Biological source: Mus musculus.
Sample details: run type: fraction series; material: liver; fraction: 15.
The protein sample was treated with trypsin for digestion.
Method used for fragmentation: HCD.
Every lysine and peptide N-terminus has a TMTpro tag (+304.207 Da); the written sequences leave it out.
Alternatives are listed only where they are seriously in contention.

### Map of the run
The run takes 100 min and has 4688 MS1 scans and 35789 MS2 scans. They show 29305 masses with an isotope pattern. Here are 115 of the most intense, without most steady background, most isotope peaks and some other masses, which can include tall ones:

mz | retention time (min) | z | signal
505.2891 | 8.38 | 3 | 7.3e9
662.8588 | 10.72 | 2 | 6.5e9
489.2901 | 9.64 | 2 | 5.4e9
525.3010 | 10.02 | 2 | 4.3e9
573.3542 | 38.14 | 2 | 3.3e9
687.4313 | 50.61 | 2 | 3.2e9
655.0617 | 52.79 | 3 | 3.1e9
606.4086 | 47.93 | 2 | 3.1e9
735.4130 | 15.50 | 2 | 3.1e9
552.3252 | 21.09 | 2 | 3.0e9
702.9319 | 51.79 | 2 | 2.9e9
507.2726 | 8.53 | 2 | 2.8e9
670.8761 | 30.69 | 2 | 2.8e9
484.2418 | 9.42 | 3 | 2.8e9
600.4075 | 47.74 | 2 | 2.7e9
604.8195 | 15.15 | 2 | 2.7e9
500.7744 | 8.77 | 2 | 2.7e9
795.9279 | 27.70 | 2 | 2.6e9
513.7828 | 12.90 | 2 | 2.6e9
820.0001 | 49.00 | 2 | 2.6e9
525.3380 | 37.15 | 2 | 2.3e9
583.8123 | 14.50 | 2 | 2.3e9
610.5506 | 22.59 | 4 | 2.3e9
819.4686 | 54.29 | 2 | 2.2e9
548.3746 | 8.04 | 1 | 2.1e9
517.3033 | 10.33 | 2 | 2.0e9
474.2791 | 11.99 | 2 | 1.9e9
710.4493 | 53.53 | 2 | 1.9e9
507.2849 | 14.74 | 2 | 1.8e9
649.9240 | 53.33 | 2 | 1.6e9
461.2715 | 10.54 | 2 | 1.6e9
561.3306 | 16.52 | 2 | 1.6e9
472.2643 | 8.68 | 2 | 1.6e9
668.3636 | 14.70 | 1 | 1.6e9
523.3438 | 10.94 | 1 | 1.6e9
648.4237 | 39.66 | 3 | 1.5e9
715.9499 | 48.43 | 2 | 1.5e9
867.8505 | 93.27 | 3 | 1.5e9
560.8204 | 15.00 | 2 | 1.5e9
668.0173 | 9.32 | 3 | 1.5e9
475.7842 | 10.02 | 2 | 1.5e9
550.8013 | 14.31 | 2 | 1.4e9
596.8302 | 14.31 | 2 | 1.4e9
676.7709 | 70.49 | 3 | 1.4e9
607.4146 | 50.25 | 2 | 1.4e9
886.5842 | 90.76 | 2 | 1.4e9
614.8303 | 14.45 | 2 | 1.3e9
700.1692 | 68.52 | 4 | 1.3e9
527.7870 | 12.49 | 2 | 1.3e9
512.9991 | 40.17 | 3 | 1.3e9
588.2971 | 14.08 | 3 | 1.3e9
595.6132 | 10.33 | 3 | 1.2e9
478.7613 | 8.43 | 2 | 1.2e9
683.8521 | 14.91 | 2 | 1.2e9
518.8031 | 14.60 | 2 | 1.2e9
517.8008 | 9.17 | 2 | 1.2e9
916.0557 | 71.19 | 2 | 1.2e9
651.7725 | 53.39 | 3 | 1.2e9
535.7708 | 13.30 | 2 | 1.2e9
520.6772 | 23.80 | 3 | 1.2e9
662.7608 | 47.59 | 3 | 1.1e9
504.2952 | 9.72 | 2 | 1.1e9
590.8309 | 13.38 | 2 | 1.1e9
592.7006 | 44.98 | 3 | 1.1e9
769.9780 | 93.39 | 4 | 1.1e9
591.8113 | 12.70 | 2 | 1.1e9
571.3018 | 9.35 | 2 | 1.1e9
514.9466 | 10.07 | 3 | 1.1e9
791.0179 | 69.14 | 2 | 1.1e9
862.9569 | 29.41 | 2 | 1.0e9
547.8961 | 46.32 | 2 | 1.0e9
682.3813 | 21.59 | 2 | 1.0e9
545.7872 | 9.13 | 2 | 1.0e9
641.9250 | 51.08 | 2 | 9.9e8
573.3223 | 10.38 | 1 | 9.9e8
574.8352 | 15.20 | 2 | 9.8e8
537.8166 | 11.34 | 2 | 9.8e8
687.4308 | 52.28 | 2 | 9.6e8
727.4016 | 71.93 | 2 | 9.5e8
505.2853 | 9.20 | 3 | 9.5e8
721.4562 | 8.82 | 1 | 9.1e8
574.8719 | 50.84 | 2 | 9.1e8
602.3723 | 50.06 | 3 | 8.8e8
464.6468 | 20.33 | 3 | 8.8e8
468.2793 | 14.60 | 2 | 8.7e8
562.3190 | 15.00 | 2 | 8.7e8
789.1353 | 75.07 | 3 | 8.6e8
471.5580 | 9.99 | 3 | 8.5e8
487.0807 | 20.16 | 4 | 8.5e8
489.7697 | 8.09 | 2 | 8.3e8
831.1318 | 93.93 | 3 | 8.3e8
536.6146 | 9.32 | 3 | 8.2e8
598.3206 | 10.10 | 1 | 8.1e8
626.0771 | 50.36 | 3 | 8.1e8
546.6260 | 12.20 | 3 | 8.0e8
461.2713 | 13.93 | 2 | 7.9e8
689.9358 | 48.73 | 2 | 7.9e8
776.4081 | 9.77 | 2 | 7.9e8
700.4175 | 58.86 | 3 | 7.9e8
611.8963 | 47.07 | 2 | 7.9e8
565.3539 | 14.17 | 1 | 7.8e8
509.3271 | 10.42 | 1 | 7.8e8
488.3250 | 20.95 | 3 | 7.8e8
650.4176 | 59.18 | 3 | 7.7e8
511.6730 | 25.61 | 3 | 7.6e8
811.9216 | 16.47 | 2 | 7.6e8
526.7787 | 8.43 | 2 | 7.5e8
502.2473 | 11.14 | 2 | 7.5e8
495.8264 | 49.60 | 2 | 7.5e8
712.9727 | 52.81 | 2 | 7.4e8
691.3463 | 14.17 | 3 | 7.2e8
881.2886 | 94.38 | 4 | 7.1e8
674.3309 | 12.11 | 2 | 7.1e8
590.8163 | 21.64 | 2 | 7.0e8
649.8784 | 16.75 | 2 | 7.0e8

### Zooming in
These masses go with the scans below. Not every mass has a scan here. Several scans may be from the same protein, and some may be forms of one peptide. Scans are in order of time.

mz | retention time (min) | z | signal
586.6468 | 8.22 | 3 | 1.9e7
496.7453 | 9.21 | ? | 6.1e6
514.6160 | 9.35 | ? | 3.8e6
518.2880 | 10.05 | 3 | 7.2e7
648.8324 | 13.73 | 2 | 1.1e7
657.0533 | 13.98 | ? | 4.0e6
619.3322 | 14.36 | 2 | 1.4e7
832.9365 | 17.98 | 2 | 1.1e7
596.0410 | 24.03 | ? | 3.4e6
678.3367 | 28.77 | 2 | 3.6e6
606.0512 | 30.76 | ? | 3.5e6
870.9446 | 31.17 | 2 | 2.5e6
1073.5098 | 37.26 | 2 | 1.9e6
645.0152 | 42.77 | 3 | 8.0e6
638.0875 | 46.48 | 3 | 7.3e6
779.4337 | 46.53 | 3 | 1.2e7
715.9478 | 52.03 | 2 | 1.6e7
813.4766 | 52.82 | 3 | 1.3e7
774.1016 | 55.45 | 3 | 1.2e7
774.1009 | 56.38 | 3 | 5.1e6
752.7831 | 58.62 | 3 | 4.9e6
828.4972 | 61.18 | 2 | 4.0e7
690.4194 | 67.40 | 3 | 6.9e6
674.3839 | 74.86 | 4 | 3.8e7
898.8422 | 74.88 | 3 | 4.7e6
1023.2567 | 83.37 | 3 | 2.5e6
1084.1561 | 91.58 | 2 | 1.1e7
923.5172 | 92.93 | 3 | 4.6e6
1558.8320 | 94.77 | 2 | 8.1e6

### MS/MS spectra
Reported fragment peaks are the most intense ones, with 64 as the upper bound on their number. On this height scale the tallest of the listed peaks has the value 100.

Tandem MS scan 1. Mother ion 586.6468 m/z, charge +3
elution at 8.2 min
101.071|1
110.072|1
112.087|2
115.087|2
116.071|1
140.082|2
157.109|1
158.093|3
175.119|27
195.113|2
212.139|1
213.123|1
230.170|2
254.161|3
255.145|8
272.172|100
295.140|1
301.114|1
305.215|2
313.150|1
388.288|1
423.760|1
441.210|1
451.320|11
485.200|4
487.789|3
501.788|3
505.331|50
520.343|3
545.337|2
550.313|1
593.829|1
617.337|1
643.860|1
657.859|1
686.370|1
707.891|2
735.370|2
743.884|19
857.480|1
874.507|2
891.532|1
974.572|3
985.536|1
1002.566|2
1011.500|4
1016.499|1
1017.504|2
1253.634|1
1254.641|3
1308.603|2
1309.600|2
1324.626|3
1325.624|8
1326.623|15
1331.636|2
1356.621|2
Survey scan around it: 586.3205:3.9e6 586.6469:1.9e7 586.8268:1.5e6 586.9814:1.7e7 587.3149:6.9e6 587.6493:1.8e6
Hits:
- TRPSQQPSQGDPR (confidence 99%)
From: Calcium/manganese antiporter SLC30A10 (Slc30a10, Q3UVU3)
Marked peaks: y2 (272.172); y1 (175.119); b11(2+) (743.884); y2-NH3 (255.145); int(PSQGD) (485.200); y2-H2O (254.161); y1-NH3 (158.093); b6(2+) (501.788); a6 (974.572); b6 (1002.566); immonium R-NH3 (112.087); b11-NH3(2+) (735.370); b2-NH3 (545.337); b5 (874.507); tag ion (305.215); immonium Q (101.071); b5-NH3 (857.480); int(PSQ) (313.150); y1-H2O (157.109); int(PSQQ) (441.210); b10(2+) (686.370); b8(2+) (593.829); b9(2+) (657.859); b6-NH3 (985.536); int(QGD) (301.114); b7(2+) (550.313); int(PSQ-H2O) (295.140)

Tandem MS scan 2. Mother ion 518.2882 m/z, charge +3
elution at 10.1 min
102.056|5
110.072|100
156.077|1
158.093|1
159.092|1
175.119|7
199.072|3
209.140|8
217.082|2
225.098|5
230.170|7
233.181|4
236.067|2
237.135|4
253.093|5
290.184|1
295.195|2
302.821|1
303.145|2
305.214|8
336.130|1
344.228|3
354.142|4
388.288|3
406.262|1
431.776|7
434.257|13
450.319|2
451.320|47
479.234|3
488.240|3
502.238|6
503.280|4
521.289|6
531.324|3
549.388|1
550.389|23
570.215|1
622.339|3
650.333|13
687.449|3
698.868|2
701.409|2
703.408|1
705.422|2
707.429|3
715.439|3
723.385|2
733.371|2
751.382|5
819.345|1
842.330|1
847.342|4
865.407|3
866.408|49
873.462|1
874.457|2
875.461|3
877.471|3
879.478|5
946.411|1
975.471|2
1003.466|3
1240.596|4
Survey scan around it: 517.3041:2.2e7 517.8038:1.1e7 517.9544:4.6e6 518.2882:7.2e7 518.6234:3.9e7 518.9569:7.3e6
Hits:
- ESETDHVK (confidence 99%)
From: Serum amyloid P-component (Apcs, P12246)
Marked peaks: immonium H (110.072); b5 (866.408); y1 (451.320); y2 (550.389); b3 (650.333); b1 (434.257); int(HV-CO) (209.140); tag ion (305.214); b6(2+) (502.238); b2 (521.289); int(DH) (253.093); immonium E (102.056); b4 (751.382); int(DH-CO) (225.098); int(HV) (237.135); b2-H2O (503.280); int(TDH) (354.142); y3(2+) (344.228); y3 (687.449); b6 (1003.466); a3 (622.339); int(SE-H2O) (199.072); int(SE) (217.082); a6 (975.471); a4 (723.385); b4-H2O (733.371); int(TDH-H2O) (336.130); a1 (406.262)

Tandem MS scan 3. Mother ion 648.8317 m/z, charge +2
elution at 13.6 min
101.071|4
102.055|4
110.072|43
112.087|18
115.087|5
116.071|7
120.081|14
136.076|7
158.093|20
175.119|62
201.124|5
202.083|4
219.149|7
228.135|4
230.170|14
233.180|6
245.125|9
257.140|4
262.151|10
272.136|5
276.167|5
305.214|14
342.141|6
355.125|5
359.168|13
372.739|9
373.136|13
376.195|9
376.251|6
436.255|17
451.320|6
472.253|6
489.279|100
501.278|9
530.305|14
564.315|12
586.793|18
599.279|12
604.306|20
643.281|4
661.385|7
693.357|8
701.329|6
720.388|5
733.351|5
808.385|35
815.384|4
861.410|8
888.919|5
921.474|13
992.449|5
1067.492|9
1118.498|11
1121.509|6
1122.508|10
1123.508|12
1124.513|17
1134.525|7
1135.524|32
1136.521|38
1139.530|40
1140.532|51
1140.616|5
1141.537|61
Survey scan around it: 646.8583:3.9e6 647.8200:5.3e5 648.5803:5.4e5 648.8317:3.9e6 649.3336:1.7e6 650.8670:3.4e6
Hits:
- MQEDLNSR (confidence 99%)
From: Microtubule-actin cross-linking factor 1, isoforms 1/2/3/4 (Macf1, Q9QXZ0)
Marked peaks: y4 (489.279); y1 (175.119); b4 (808.385); y5 (604.306); y1-NH3 (158.093); immonium R-NH3 (112.087); b1 (436.255); tag ion (305.214); y3-NH3 (359.168); int(QED) (373.136); b5 (921.474); b2 (564.315); y2 (262.151); y2-NH3 (245.125); y3 (376.195); b3 (693.357); y7 (861.410); y4-NH3 (472.253); y6 (733.351); int(QED-H2O) (355.125); immonium Q (101.071); immonium E (102.055)

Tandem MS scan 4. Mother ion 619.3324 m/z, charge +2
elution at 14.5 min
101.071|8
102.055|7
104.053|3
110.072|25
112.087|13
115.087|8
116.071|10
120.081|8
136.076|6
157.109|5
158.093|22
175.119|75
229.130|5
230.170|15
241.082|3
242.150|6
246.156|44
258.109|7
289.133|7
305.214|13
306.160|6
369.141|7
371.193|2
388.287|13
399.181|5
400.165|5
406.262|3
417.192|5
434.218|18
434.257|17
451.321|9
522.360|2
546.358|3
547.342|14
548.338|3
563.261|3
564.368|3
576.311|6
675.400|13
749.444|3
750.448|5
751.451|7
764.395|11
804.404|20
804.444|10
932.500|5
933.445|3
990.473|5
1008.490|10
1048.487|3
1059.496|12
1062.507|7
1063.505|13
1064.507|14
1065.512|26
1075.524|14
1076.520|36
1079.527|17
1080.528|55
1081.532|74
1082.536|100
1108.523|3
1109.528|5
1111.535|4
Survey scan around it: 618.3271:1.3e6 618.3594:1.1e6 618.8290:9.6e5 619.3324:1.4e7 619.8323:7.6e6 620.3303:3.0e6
Hits:
- ELQEQMR (confidence 99%)
From: Golgin subfamily A member 4 (Golga4, Q91VW5)
Marked peaks: y1 (175.119); y1-NH3 (158.093); y6 (804.404); y3 (434.218); b1 (434.257); b2 (547.342); b3 (675.400); tag ion (305.214); immonium R-NH3 (112.087); b4 (804.444); immonium Q (101.071); immonium E (102.055); y2-NH3 (289.133); y2 (306.160); y3-NH3 (417.192); y1-H2O (157.109); b5 (932.500); y4 (563.261); immonium M (104.053); a1 (406.262); int(LQE) (371.193)

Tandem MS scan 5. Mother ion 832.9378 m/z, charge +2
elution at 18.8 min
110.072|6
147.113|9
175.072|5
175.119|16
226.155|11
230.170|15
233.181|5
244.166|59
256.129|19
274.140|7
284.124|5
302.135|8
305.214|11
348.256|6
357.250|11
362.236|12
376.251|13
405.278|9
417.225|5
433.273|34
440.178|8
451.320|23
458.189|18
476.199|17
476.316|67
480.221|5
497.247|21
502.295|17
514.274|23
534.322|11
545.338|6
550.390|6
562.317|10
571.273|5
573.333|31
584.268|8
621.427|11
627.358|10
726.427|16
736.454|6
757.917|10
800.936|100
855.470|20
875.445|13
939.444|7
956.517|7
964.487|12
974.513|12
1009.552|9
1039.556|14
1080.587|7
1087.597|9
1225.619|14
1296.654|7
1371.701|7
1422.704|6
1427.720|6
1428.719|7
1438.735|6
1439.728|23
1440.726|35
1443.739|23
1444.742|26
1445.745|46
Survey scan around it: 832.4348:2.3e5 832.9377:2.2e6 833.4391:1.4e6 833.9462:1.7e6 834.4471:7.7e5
Hits:
- AGEM(ox)TEVLPNQR (confidence 99%)
From: SEC14-like protein 2 (Sec14l2, Q99J08)
Marked peaks: precursor-CH4SO(2+) (800.936); b2 (433.273); y4 (514.274); y4-NH3 (497.247); y7 (855.470); y6 (726.427); y1 (175.119); y9-CH4SO (1039.556); y11-CH4SO (1225.619); b1 (376.251); b6-CH4SO (875.445); b7-CH4SO (974.513); a3 (534.322); tag ion (305.214); b3 (562.317); y5 (627.358); b8-CH4SO (1087.597); a2 (405.278); y8 (956.517); b6 (939.444); a1 (348.256); y3 (417.225)

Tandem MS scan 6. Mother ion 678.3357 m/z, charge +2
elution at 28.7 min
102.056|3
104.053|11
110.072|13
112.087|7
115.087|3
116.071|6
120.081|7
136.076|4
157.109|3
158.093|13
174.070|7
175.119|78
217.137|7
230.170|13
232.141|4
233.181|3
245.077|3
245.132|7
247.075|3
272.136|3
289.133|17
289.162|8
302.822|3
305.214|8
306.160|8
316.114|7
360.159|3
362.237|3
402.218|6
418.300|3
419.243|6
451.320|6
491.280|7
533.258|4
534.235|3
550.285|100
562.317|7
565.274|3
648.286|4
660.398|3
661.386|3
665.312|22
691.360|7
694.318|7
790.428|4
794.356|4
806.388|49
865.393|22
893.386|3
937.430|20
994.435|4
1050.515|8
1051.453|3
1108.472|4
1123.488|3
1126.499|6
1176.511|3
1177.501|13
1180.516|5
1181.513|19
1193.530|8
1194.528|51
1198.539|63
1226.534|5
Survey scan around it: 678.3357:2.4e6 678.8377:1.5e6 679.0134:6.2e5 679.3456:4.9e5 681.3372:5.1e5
Hits:
- GEAEDMLMR (confidence 99%)
From: 1-phosphatidylinositol 4,5-bisphosphate phosphodiesterase gamma-2 (Plcg2, Q8CIH5)
Marked peaks: y4 (550.285); y1 (175.119); b5 (806.388); y5 (665.312); y7 (865.393); b6 (937.430); y2-NH3 (289.133); y1-NH3 (158.093); immonium M (104.053); y2 (306.160); b7 (1050.515); tag ion (305.214); b3 (562.317); b2 (491.280); immonium R-NH3 (112.087); int(AED) (316.114); int(ML-CO) (217.137); b4 (691.360); int(ML) (245.132); y3 (419.243); y3-NH3 (402.218); y4-NH3 (533.258); y5-NH3 (648.286); y8 (994.435); y6 (794.356); immonium E (102.056); b1 (362.237); int(DML) (360.159); y1-H2O (157.109); int(ED) (245.077); int(DM) (247.075)

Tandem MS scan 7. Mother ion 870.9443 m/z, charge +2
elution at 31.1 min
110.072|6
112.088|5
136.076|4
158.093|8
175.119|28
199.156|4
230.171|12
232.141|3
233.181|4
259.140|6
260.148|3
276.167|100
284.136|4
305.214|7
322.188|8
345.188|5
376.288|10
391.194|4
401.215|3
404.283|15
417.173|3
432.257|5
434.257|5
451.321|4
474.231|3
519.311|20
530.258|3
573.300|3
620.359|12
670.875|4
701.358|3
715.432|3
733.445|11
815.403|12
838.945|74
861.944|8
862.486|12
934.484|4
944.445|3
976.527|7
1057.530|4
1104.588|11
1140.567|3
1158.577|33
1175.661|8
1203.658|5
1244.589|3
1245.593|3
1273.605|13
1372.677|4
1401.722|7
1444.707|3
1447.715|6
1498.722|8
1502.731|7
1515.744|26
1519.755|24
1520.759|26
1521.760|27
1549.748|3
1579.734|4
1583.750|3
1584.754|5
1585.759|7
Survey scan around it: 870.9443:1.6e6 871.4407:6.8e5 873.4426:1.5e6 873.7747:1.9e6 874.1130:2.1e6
Hits:
- VDTLENQVM(ox)DTR (confidence 99%)
From: Glutathione S-transferase Mu 3 (Gstm3, P19639)
Marked peaks: y2 (276.167); precursor-CH4SO(2+) (838.945); y10-CH4SO (1158.577); y1 (175.119); b2 (519.311); b1 (404.283); y11-CH4SO (1273.605); b5 (862.486); b3 (620.359); y7-CH4SO (815.403); b4 (733.445); b7 (1104.588); a1 (376.288); y1-NH3 (158.093); precursor-H2O(2+) (861.944); a8 (1175.661); tag ion (305.214); b10-CH4SO (1401.722); b6 (976.527); y2-NH3 (259.140); b10-H2O (1447.715); b8 (1203.658); immonium R-NH3 (112.088); y9-CH4SO (1057.530); y3 (391.194); y6-CH4SO (701.358); y8-CH4SO (944.445); y5-CH4SO (573.300); y4-CH4SO (474.231); b4-H2O (715.432); b11-NH3 (1549.748)

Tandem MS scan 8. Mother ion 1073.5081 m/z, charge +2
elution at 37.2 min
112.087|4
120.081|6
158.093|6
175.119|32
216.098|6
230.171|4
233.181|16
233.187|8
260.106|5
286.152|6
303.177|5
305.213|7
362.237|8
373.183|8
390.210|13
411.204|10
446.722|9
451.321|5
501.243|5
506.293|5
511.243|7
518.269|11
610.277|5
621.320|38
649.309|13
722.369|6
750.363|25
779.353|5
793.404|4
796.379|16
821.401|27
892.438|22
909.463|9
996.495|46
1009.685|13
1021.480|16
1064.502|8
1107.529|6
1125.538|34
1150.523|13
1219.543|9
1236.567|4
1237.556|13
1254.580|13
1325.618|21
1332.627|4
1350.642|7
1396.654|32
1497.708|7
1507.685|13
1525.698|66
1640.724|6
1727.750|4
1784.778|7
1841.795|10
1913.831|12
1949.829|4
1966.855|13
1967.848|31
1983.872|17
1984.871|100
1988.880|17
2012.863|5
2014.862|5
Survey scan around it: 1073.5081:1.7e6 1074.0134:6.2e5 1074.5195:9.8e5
Hits:
- GGSDEAAEESLFMQSQR (confidence 99%)
From: Svs2 protein (Semg1, Q3B802)
Marked peaks: y13 (1525.698); y8 (996.495); b4 (621.320); y9 (1125.538); y12 (1396.654); y1 (175.119); b6 (821.401); b5 (750.363); b7 (892.438); y11 (1325.618); y6 (796.379); b8 (1021.480); y3 (390.210); y13-H2O (1507.685); y5 (649.309); b9 (1150.523); y10 (1254.580); b10 (1237.556); y4 (518.269); b10-H2O (1219.543); y7 (909.463); precursor-H2O(2+) (1064.502); y3-NH3 (373.183); b1 (362.237); tag ion (305.213); b11 (1350.642); b12 (1497.708); y16 (1784.778); y14 (1640.724); a5 (722.369); int(QS) (216.098); y2-NH3 (286.152); y9-H2O (1107.529); y1-NH3 (158.093); immonium F (120.081); int(MQ) (260.106); y4-NH3 (501.243); y2 (303.177); y6-NH3 (779.353); b3 (506.293); b11-H2O (1332.627); immonium R-NH3 (112.087); y10-H2O (1236.567); a6 (793.404); y15 (1727.750)

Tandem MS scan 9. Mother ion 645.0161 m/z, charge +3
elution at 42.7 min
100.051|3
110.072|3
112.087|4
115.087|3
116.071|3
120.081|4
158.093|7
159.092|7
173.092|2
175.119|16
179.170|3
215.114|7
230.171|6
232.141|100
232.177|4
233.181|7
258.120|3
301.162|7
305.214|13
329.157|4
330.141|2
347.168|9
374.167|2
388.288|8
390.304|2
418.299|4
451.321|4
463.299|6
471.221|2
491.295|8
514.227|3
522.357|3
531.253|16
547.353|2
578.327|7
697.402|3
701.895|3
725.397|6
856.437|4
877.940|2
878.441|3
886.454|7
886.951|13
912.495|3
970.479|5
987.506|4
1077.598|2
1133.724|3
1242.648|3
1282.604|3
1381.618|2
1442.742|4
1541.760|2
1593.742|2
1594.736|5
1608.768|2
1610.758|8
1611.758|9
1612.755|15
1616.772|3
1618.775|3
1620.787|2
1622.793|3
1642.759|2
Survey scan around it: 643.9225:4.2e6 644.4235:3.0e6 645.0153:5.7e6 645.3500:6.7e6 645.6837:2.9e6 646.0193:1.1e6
Hits:
- WSFMNKPSDGR (confidence 99%)
From: NADH dehydrogenase [ubiquinone] flavoprotein 1, mitochondrial (Ndufv1, Q91YT0)
Marked peaks: y2 (232.141); y5 (531.253); y1 (175.119); tag ion (305.214); y3 (347.168); b1 (491.295); y1-NH3 (158.093); b2 (578.327); y2-NH3 (215.114); immonium W (159.092); b3 (725.397); a1 (463.299); b5 (970.479); y3-H2O (329.157); immonium F (120.081); immonium R-NH3 (112.087); b4 (856.437); y10 (1442.742); y5-NH3 (514.227); b6(2+) (701.895); a3 (697.402); y3-NH3 (330.141); int(NK) (547.353); y7 (1077.598)

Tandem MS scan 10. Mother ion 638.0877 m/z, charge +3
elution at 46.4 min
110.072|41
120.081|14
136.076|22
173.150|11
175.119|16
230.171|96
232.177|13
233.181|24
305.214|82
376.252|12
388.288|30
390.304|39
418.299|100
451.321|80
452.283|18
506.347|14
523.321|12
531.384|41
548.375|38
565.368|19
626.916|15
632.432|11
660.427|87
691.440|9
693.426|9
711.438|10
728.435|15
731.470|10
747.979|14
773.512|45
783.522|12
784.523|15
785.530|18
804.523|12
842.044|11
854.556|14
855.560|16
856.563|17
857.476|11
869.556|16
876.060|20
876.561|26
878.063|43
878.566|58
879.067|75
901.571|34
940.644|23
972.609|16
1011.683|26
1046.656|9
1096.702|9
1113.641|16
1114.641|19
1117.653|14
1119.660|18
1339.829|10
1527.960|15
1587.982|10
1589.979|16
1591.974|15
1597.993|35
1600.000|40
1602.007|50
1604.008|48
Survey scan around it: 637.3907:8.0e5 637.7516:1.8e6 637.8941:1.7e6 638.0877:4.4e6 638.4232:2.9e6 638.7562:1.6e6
Hits:
- LLELQAGKK (confidence 99%)
From: Glucosidase 2 subunit beta (Prkcsh, O08795)
Marked peaks: b1 (418.299); b3 (660.427); tag ion (305.214); y1 (451.321); b4 (773.512); b2 (531.384); a1 (390.304); b5 (901.571); y4 (1011.683); y3 (940.644); b6 (972.609); y6(2+) (626.916); y8(2+) (747.979); y4(2+) (506.347); a3 (632.432); b8(2+) (731.470); y7(2+) (691.440)

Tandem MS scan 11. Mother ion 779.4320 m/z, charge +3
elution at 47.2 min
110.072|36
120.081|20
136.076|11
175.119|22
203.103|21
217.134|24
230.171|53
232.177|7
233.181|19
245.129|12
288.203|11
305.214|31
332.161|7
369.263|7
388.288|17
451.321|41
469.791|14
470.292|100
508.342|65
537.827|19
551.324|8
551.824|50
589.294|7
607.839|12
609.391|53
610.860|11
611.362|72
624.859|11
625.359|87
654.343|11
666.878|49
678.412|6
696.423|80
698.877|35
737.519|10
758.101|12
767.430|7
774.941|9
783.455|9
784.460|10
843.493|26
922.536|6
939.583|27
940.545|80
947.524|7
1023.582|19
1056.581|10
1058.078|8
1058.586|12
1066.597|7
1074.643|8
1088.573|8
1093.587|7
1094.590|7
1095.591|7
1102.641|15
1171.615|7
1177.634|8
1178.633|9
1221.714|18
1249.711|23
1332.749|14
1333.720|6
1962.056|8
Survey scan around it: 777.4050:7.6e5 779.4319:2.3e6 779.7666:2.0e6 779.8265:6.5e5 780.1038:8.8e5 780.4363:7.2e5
Hits:
- KSDYFM(ox)PFSTGK (confidence 99%)
From: Cytochrome P450 2C50 (Cyp2c50, Q91X77) (or a close relative)
Marked peaks: b3(2+) (470.292); b5(2+) (625.359); y6 (940.545); y4 (696.423); y2 (508.342); y3 (609.391); b4(2+) (551.824); y1 (451.321); b6(2+) (698.877); tag ion (305.214); b3 (939.583); y5 (843.493); int(PF-CO) (217.134); b5 (1249.711); immonium F (120.081); y7-CH4SO (1023.582); a5 (1221.714); b4 (1102.641); b6-CH4SO (1332.749); int(PF) (245.129); precursor-CH4SO(3+) (758.101); immonium Y (136.076); b1 (737.519); a4 (1074.643); int(PFS) (332.161); b1(2+) (369.263); y9-CH4SO (1333.720); y4-H2O (678.412)

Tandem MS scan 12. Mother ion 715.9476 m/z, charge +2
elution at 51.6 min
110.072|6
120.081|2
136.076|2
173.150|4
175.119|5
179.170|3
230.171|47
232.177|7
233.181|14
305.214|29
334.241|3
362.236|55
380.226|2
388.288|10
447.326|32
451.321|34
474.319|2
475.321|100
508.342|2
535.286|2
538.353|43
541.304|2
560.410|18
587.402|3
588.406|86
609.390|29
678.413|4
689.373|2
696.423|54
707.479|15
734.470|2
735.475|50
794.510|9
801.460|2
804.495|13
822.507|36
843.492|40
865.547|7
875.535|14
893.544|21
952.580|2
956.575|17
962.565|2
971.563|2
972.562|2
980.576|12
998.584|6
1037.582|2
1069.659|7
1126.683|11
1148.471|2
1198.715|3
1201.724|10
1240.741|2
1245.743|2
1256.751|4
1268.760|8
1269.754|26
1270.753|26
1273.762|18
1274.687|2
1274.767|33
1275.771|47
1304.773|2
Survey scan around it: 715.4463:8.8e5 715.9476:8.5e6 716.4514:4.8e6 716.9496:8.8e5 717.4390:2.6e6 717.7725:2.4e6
Hits:
- GLLFSASK (confidence 99%)
From: SEC14-like protein 2 (Sec14l2, Q99J08)
Marked peaks: b2 (475.321); b3 (588.406); b1 (362.236); y4 (696.423); b4 (735.475); y2 (538.353); y5 (843.492); b5 (822.507); y1 (451.321); a2 (447.326); y3 (609.390); tag ion (305.214); b6 (893.544); a3 (560.410); y6 (956.575); a4 (707.479); b6-H2O (875.535); b5-H2O (804.495); b7 (980.576); a5 (794.510); y7 (1069.659); a6 (865.547); y4-H2O (678.413); a1 (334.241); b7-H2O (962.565); a7 (952.580); immonium F (120.081)

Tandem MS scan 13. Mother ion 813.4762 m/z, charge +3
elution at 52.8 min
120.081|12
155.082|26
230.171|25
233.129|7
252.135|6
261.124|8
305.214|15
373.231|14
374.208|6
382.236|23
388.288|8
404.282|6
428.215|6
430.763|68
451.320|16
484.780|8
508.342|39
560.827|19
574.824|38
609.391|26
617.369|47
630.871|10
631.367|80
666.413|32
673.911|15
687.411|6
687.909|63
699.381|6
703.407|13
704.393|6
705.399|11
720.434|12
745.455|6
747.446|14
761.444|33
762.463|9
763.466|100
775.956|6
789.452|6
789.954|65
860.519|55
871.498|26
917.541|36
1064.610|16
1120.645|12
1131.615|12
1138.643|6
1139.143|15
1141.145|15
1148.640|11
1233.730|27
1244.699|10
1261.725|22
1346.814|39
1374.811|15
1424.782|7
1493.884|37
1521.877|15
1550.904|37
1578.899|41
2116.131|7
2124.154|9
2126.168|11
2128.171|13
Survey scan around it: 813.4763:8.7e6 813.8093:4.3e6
Hits:
- GTTRPAPYIIFGPPGTGK (confidence 99%)
From: Putative helicase MOV-10 (Mov10, P23249)
Marked peaks: y5 (763.466); b9(2+) (631.367); y6(2+) (430.763); b12(2+) (789.954); b10(2+) (687.909); y6 (860.519); b12 (1578.899); y2 (508.342); a10 (1346.814); b8(2+) (574.824); a11 (1493.884); y12 (1550.904); y7 (917.541); b11(2+) (761.444); y4 (666.413); a9 (1233.730); b6-NH3 (871.498); y3 (609.391); int(GP) (155.082); y5(2+) (382.236); b9 (1261.725); y1 (451.320); y8 (1064.610); tag ion (305.214); b11 (1521.877); b10 (1374.811); y5-H2O(2+) (373.231); b4-NH3 (703.407); b8-NH3 (1131.615); immonium F (120.081); b4 (720.434); a8 (1120.645); b8 (1148.640); b9-NH3 (1244.699); b7-NH3(2+) (484.780); int(PY) (261.124); int(PY-CO) (233.129); y5-H2O (745.455); int(PYI) (374.208); y12(2+) (775.956); int(GPP) (252.135)

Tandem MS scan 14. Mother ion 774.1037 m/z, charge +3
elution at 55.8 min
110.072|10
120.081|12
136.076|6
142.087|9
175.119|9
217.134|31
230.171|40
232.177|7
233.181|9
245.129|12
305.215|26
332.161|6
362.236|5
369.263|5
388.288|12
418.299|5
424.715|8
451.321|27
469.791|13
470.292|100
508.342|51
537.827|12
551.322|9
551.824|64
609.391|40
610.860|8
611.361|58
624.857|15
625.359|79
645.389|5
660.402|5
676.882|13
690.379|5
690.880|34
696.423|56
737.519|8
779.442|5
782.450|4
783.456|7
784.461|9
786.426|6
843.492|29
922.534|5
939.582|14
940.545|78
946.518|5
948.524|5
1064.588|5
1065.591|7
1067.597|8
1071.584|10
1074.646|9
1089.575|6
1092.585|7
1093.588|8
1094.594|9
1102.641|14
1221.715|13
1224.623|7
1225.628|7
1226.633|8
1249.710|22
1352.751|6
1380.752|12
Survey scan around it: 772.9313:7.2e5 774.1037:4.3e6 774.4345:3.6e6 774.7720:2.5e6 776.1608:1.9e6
Against scan 11, this peptide measures about 15.98 Da lighter. Shared peaks include scan 11's b5, b5(2+), y1, y2, y3, y4, y5 and y6. Moved by the same mass, divided by the ion's charge: scan 11's b6(2+) to 690.880.
Hits:
- KSDYFMPFSTGK (confidence 99%)
From: Cytochrome P450 2C50 (Cyp2c50, Q91X77) (or a close relative)
Marked peaks: b3(2+) (470.292); b5(2+) (625.359); y6 (940.545); b4(2+) (551.824); y4 (696.423); y2 (508.342); y3 (609.391); b6(2+) (690.880); int(PF-CO) (217.134); y5 (843.492); y1 (451.321); tag ion (305.215); b5 (1249.710); b3 (939.582); b4 (1102.641); a5 (1221.715); immonium F (120.081); b6 (1380.752); int(PF) (245.129); y7 (1071.584); a4 (1074.646); b1 (737.519); a6 (1352.751); immonium Y (136.076); int(PFS) (332.161); b1(2+) (369.263)

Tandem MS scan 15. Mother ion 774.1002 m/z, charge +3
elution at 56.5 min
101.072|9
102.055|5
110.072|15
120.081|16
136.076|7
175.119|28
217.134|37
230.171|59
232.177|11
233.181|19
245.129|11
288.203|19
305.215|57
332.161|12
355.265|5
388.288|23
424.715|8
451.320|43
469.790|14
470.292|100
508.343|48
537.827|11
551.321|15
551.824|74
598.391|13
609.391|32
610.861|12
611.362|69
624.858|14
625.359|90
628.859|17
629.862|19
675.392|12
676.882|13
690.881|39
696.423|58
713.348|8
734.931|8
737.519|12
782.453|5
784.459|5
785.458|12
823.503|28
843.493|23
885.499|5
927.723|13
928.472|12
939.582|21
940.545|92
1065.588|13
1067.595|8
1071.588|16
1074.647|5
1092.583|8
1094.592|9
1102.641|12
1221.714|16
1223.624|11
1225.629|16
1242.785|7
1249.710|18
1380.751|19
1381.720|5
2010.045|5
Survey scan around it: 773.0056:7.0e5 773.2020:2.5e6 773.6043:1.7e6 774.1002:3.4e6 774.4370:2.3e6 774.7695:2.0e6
Same precursor as scan 14. Recurring here: that scan's b6(2+), y1, y2, y3, y4, y5, y6 and y7.
Hits:
- KSDYFMPFSTGK (confidence 99%)
From: Cytochrome P450 2C50 (Cyp2c50, Q91X77) (or a close relative)
Marked peaks: b3(2+) (470.292); y6 (940.545); b5(2+) (625.359); b4(2+) (551.824); y4 (696.423); tag ion (305.215); y2 (508.343); y1 (451.320); b6(2+) (690.881); int(PF-CO) (217.134); y3 (609.391); y5 (843.493); b3 (939.582); b6 (1380.751); b5 (1249.710); a5 (1221.714); y7 (1071.588); immonium F (120.081); b4 (1102.641); b1 (737.519); int(PFS) (332.161); int(PF) (245.129); immonium Y (136.076); y9 (1381.720); a4 (1074.647)

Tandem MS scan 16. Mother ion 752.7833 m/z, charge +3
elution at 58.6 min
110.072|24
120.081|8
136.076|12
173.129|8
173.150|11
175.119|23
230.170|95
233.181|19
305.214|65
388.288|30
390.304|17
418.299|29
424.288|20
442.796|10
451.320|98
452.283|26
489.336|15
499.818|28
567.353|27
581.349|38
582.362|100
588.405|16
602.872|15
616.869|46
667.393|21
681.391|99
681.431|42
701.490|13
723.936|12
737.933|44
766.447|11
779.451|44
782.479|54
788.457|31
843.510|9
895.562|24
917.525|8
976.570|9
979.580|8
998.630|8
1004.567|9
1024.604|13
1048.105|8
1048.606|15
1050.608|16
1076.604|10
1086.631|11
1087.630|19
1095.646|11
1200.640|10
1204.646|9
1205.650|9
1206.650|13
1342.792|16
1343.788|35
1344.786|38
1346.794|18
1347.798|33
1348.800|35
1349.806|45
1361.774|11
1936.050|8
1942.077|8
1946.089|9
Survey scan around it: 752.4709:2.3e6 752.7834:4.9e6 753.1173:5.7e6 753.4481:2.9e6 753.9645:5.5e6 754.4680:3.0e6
Hits:
- FKNYAELTVMK (confidence 99%)
From: CLIP-associating protein 2 (Clasp2, Q8BRT1)
Marked peaks: y2 (582.362); b6(2+) (681.391); y1 (451.320); tag ion (305.214); y4 (782.479); b5(2+) (616.869); b7(2+) (737.933); b8-H2O(2+) (779.451); y3 (681.431); b4(2+) (581.349); b8(2+) (788.457); b3(2+) (499.818); b1 (452.283); y5 (895.562); a1 (424.288); y6 (1024.604); immonium Y (136.076); y7 (1095.646); b6 (1361.774); b2(2+) (442.796); immonium F (120.081); b3 (998.630)

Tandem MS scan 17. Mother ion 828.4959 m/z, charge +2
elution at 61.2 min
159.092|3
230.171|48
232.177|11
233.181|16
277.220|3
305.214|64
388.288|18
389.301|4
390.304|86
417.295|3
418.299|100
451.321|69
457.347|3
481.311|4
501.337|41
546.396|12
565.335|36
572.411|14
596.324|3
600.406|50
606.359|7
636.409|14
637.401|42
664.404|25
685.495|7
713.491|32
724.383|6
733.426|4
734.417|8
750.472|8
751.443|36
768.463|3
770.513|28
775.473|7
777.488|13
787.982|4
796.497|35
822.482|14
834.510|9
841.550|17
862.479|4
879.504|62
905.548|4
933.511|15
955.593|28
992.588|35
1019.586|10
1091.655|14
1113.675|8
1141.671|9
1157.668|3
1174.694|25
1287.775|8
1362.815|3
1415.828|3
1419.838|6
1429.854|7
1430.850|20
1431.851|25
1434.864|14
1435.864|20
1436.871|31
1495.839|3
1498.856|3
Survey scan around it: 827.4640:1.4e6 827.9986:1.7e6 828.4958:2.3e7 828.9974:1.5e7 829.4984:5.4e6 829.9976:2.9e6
Hits:
- IM(ox)VLGANWK (confidence 99%)
From: SEC14-like protein 2 (Sec14l2, Q99J08)
Marked peaks: b1 (418.299); a1 (390.304); y1 (451.321); tag ion (305.214); y5 (879.504); b3-CH4SO (600.406); y2 (637.401); b2-CH4SO (501.337); y3 (751.443); b2 (565.335); y6 (992.588); precursor-CH4SO(2+) (796.497); b4-CH4SO (713.491); b7-CH4SO (955.593); b5-CH4SO (770.513); y8-CH4SO (1174.694); b3 (664.404); b6-CH4SO (841.550); y4 (822.482); a3 (636.409); y7 (1091.655); b4 (777.488); b7 (1019.586); b8-CH4SO (1141.671); b5 (834.510); y3-NH3 (734.417); y5-NH3 (862.479); b6 (905.548); immonium W (159.092)

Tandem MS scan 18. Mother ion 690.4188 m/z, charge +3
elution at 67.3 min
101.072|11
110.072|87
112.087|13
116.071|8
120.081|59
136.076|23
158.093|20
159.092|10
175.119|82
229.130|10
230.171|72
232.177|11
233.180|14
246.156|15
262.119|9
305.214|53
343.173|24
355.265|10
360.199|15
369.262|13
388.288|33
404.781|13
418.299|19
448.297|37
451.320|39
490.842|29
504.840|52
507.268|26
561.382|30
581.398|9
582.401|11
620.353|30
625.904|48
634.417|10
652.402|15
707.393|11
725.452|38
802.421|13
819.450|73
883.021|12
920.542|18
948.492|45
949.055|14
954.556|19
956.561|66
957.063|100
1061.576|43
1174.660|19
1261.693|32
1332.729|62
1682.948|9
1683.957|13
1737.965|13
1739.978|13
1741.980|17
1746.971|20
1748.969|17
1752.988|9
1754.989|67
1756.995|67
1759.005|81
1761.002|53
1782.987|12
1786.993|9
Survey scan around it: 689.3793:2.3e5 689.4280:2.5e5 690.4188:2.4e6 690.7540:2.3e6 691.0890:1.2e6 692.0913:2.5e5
Hits:
- KASLLEQALFNAR (confidence 99%)
From: Microtubule-actin cross-linking factor 1, isoforms 6/7 (Macf1, Q69ZZ9)
Marked peaks: y1 (175.119); y7 (819.450); y12 (1332.729); immonium F (120.081); tag ion (305.214); b4(2+) (504.840); b6(2+) (625.904); y8 (948.492); y9 (1061.576); b8(2+) (725.452); b3(2+) (448.297); y11 (1261.693); b5(2+) (561.382); y5 (620.353); y4 (507.268); y3-NH3 (343.173); y1-NH3 (158.093); y10 (1174.660); y2 (246.156); y3 (360.199); b1(2+) (369.262); b2(2+) (404.781); immonium R-NH3 (112.087); y7-NH3 (802.421); immonium Q (101.072); y2-NH3 (229.130); int(FN) (262.119)

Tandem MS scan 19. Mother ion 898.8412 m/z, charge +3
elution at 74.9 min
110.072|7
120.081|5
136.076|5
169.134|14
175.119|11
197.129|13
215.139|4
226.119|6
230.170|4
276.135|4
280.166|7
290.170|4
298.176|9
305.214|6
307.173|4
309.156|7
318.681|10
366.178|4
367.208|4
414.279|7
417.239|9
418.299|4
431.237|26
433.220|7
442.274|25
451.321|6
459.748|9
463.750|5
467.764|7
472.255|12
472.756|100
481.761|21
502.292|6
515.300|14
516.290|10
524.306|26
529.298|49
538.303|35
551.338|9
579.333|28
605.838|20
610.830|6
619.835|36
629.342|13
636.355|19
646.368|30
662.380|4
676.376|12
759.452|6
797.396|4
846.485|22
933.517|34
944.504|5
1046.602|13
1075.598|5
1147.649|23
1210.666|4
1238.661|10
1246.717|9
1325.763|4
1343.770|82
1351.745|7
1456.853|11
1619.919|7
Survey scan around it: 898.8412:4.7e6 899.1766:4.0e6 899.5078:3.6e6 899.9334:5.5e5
Hits:
- HHGPQTLYLPVTLSSIPVFQR (confidence 99%)
From: Neutral alpha-glucosidase AB (Ganab, Q8BHN3)
Marked peaks: b6-H2O(2+) (472.756); y12 (1343.770); b7-H2O(2+) (529.298); b8(2+) (619.835); b7(2+) (538.303); y8 (933.517); y5 (646.368); b2 (579.333); b5(2+) (431.237); b1 (442.274); y10 (1147.649); y7 (846.485); b6(2+) (481.761); b3 (636.355); int(PV-CO) (169.134); y5-NH3 (629.342); int(PV) (197.129); y9 (1046.602); b9(2+) (676.376); int(PVFQ) (472.255); y1 (175.119); y13 (1456.853); b8 (1238.661); b3(2+) (318.681); y11 (1246.717); int(PVT) (298.176); a2 (551.338); int(PVT-H2O) (280.166); immonium H (110.072); y3-NH3 (433.220); y14 (1619.919); b9 (1351.745); a1 (414.279); y6 (759.452); b8-H2O(2+) (610.830); int(PQ) (226.119); tag ion (305.214); immonium Y (136.076); immonium F (120.081); b6-H2O (944.504); b7 (1075.598); y12-H2O (1325.763); b4(2+) (367.208); b2(2+) (290.170); int(FQ) (276.135); a8 (1210.666); int(TL) (215.139)

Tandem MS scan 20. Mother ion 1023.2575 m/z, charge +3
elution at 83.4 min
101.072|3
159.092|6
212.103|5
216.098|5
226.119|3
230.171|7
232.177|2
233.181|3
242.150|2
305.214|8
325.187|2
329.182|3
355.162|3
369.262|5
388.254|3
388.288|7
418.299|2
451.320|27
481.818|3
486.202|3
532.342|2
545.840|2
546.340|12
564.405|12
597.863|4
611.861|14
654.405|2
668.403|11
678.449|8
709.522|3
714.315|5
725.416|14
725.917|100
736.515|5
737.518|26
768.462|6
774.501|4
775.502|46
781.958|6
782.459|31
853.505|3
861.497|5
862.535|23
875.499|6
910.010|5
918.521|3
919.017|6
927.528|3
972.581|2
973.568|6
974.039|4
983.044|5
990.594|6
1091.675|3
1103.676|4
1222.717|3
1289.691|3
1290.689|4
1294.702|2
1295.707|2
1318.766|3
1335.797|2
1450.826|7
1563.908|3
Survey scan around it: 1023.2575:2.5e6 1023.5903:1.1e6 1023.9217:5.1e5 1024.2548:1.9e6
Hits:
- KPQEMIDIWSQLQSPNLK (confidence 99%)
From: N-acetyllactosaminide beta-1,3-N-acetylglucosaminyltransferase 2 (B3GNT2, Q9Z222)
Marked peaks: b7(2+) (725.917); y4 (775.502); b8(2+) (782.459); y1 (451.320); b1 (737.518); y5 (862.535); b5(2+) (611.861); b4(2+) (546.340); y2 (564.405); b6(2+) (668.403); tag ion (305.214); y3 (678.449); b7 (1450.826); b10(2+) (919.017); y6 (990.594); b9(2+) (875.499); immonium W (159.092); y6-NH3 (973.568); b10-H2O(2+) (910.010); b1(2+) (369.262); int(SQ) (216.098); int(PQEMID) (714.315); int(PN) (212.103); b11(2+) (983.044); y7 (1103.676); b11-H2O(2+) (974.039); immonium Q (101.072); a1 (709.522); b4 (1091.675); int(SQL) (329.182); int(PQEM) (486.202); int(PQE) (355.162); b5 (1222.717); int(PQ) (226.119); y4(2+) (388.254); b8 (1563.908); y9 (1318.766); b3(2+) (481.818); int(QL) (242.150); y6-H2O (972.581); b6 (1335.797); int(PNL) (325.187)

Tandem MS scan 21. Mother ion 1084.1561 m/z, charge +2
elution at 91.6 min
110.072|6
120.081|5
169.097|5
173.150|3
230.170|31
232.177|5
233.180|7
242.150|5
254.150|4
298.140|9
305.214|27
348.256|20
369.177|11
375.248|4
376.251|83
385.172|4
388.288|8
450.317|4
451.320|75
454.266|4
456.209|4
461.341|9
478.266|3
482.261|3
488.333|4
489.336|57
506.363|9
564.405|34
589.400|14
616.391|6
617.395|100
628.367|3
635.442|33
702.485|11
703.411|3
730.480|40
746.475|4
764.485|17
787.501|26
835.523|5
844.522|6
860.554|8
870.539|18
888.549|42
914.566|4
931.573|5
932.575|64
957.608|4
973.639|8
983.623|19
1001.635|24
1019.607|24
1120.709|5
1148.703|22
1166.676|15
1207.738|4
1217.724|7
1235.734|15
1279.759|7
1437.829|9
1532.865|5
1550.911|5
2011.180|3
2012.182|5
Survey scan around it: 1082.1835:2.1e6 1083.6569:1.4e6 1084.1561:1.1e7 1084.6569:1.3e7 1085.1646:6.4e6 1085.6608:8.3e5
Hits:
- ALQLGTLFSPAEALK (confidence 99%)
From: Enoyl-CoA delta isomerase 1, mitochondrial (Eci1, P42125)
Marked peaks: b3 (617.395); b1 (376.251); y1 (451.320); y6 (932.575); b2 (489.336); b6 (888.549); b4 (730.480); y2 (564.405); y3 (635.442); tag ion (305.214); b5 (787.501); y7 (1019.607); b7 (1001.635); b8 (1148.703); a1 (348.256); b7-H2O (983.623); b6-H2O (870.539); y4 (764.485); y8 (1166.676); b9 (1235.734); a3 (589.400); int(PAEA) (369.177); a4 (702.485); int(PAE) (298.140); y11 (1437.829); a2 (461.341); a6 (860.554); a7 (973.639); b9-H2O (1217.724); y9 (1279.759); int(PA) (169.097); a8 (1120.709); y5 (835.523); y12 (1550.911); immonium F (120.081); int(LQ) (242.150); b12 (1532.865); y4-H2O (746.475); a9 (1207.738); y6-H2O (914.566); int(SPAE) (385.172); int(PAEAL) (482.261)

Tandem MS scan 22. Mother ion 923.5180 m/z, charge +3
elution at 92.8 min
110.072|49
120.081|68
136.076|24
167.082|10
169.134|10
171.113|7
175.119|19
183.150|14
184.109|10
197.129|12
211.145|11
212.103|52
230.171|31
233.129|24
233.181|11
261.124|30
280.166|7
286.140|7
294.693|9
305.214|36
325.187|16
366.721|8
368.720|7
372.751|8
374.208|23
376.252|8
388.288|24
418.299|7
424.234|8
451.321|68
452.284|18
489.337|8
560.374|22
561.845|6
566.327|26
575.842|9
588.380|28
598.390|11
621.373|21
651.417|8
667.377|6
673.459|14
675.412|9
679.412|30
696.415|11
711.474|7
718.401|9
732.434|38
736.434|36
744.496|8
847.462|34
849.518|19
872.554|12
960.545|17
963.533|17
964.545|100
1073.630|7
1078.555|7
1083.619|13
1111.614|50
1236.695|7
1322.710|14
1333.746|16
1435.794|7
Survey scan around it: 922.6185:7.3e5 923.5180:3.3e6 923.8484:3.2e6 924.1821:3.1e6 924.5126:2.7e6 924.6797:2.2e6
Hits:
- FNLGLDFPNLPYLIDGSHK (confidence 99%)
From: Glutathione S-transferase Mu 3 (Gstm3, P19639)
Marked peaks: b6 (964.545); y1 (451.321); immonium F (120.081); int(PN) (212.103); b7 (1111.614); immonium H (110.072); y4 (732.434); tag ion (305.214); b4 (736.434); y5 (847.462); b3 (679.412); int(PY) (261.124); y2 (588.380); b2 (566.327); int(PY-CO) (233.129); immonium Y (136.076); int(LPY) (374.208); b5 (849.518); b1 (452.284); y6 (960.545); int(PNL) (325.187); y9 (1333.746); b9 (1322.710); int(LP-CO) (183.150); a7 (1083.619); int(LP) (211.145); int(PN-CO) (184.109); y2(2+) (294.693); y3 (675.412); a3 (651.417); y5(2+) (424.234); y4(2+) (366.721); y7 (1073.630); int(GLD) (286.140); b10 (1435.794); y8 (1236.695); int(LG) (171.113); y9(2+) (667.377)

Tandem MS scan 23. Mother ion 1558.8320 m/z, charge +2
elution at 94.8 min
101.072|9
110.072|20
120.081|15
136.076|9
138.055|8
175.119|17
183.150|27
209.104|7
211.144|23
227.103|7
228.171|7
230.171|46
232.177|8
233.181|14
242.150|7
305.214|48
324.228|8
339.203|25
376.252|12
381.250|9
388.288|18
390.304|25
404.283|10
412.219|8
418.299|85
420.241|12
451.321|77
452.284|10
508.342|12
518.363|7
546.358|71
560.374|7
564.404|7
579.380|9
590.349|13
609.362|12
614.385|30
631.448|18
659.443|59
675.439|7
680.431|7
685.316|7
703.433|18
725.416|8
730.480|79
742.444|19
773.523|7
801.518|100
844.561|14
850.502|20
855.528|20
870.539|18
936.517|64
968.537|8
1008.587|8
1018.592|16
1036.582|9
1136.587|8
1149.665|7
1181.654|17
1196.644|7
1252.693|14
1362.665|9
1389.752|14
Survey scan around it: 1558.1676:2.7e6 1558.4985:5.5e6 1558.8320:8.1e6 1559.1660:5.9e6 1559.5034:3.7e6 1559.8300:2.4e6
Hits:
- DLGIFWLNAAETWVDISSNTAGK (confidence 99%)
From: Neutral alpha-glucosidase AB (Ganab, Q8BHN3)
Marked peaks: y1 (451.321); tag ion (305.214); b5 (850.502); b4 (703.433); immonium F (120.081); b3 (590.349); b1 (420.241); y2 (508.342); y3 (579.380); b6 (1036.582); y7 (968.537); a6 (1008.587); b7 (1149.665); y9 (1196.644); y4 (680.431); a4 (675.439)

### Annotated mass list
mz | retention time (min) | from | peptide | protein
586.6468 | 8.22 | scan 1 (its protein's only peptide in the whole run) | TRPSQQPSQGDPR | Slc30a10 (rests on one peptide)
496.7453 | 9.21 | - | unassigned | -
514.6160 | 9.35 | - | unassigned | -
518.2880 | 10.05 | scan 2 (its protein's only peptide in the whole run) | ESETDHVK | Apcs (rests on one peptide)
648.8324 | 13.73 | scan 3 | MQEDLNSR | Macf1
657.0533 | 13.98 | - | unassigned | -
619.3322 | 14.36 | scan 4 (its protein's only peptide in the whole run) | ELQEQMR | Golga4 (rests on one peptide)
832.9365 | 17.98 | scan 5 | AGEM(ox)TEVLPNQR | Sec14l2
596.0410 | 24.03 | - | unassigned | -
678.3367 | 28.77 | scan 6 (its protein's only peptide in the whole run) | GEAEDMLMR | Plcg2 (rests on one peptide)
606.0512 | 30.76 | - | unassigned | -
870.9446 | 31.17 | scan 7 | VDTLENQVM(ox)DTR | Gstm3
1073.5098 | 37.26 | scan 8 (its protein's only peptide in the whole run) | GGSDEAAEESLFMQSQR | Semg1 (rests on one peptide)
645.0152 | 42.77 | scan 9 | WSFMNKPSDGR | Ndufv1
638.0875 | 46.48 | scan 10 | LLELQAGKK | Prkcsh
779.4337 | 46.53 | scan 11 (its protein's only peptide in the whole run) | KSDYFM(ox)PFSTGK | Cyp2c50 (or a close relative) (rests on one peptide)
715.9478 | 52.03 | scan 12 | GLLFSASK | Sec14l2
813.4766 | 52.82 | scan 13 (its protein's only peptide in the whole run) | GTTRPAPYIIFGPPGTGK | Mov10 (rests on one peptide)
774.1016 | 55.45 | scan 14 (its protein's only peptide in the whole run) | KSDYFMPFSTGK | Cyp2c50 (or a close relative) (rests on one peptide)
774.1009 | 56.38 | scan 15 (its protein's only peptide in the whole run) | KSDYFMPFSTGK | Cyp2c50 (or a close relative) (rests on one peptide)
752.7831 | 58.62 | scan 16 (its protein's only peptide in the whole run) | FKNYAELTVMK | Clasp2 (rests on one peptide)
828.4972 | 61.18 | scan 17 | IM(ox)VLGANWK | Sec14l2
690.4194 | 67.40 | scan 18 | KASLLEQALFNAR | Macf1
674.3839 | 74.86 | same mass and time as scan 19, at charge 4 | HHGPQTLYLPVTLSSIPVFQR | Ganab
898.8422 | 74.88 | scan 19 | HHGPQTLYLPVTLSSIPVFQR | Ganab
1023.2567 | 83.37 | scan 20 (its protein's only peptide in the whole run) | KPQEMIDIWSQLQSPNLK | B3GNT2 (rests on one peptide)
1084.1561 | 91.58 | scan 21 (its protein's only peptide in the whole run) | ALQLGTLFSPAEALK | Eci1 (rests on one peptide)
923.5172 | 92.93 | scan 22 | FNLGLDFPNLPYLIDGSHK | Gstm3
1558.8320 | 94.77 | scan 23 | DLGIFWLNAAETWVDISSNTAGK | Ganab

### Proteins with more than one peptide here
- Scans 5, 12 and 17: 3 peptides of SEC14-like protein 2 (Sec14l2, Q99J08). These scans cover residues 110-117, 217-225 and 330-341 of its 403 residues.
- Scans 7 and 22: 2 peptides of Glutathione S-transferase Mu 3 (Gstm3, P19639). These scans cover residues 51-69 and 97-108 of its 218 residues.
- Scans 19 and 23: 2 peptides of Neutral alpha-glucosidase AB (Ganab, Q8BHN3). These scans cover residues 310-332 and 785-805 of its 944 residues.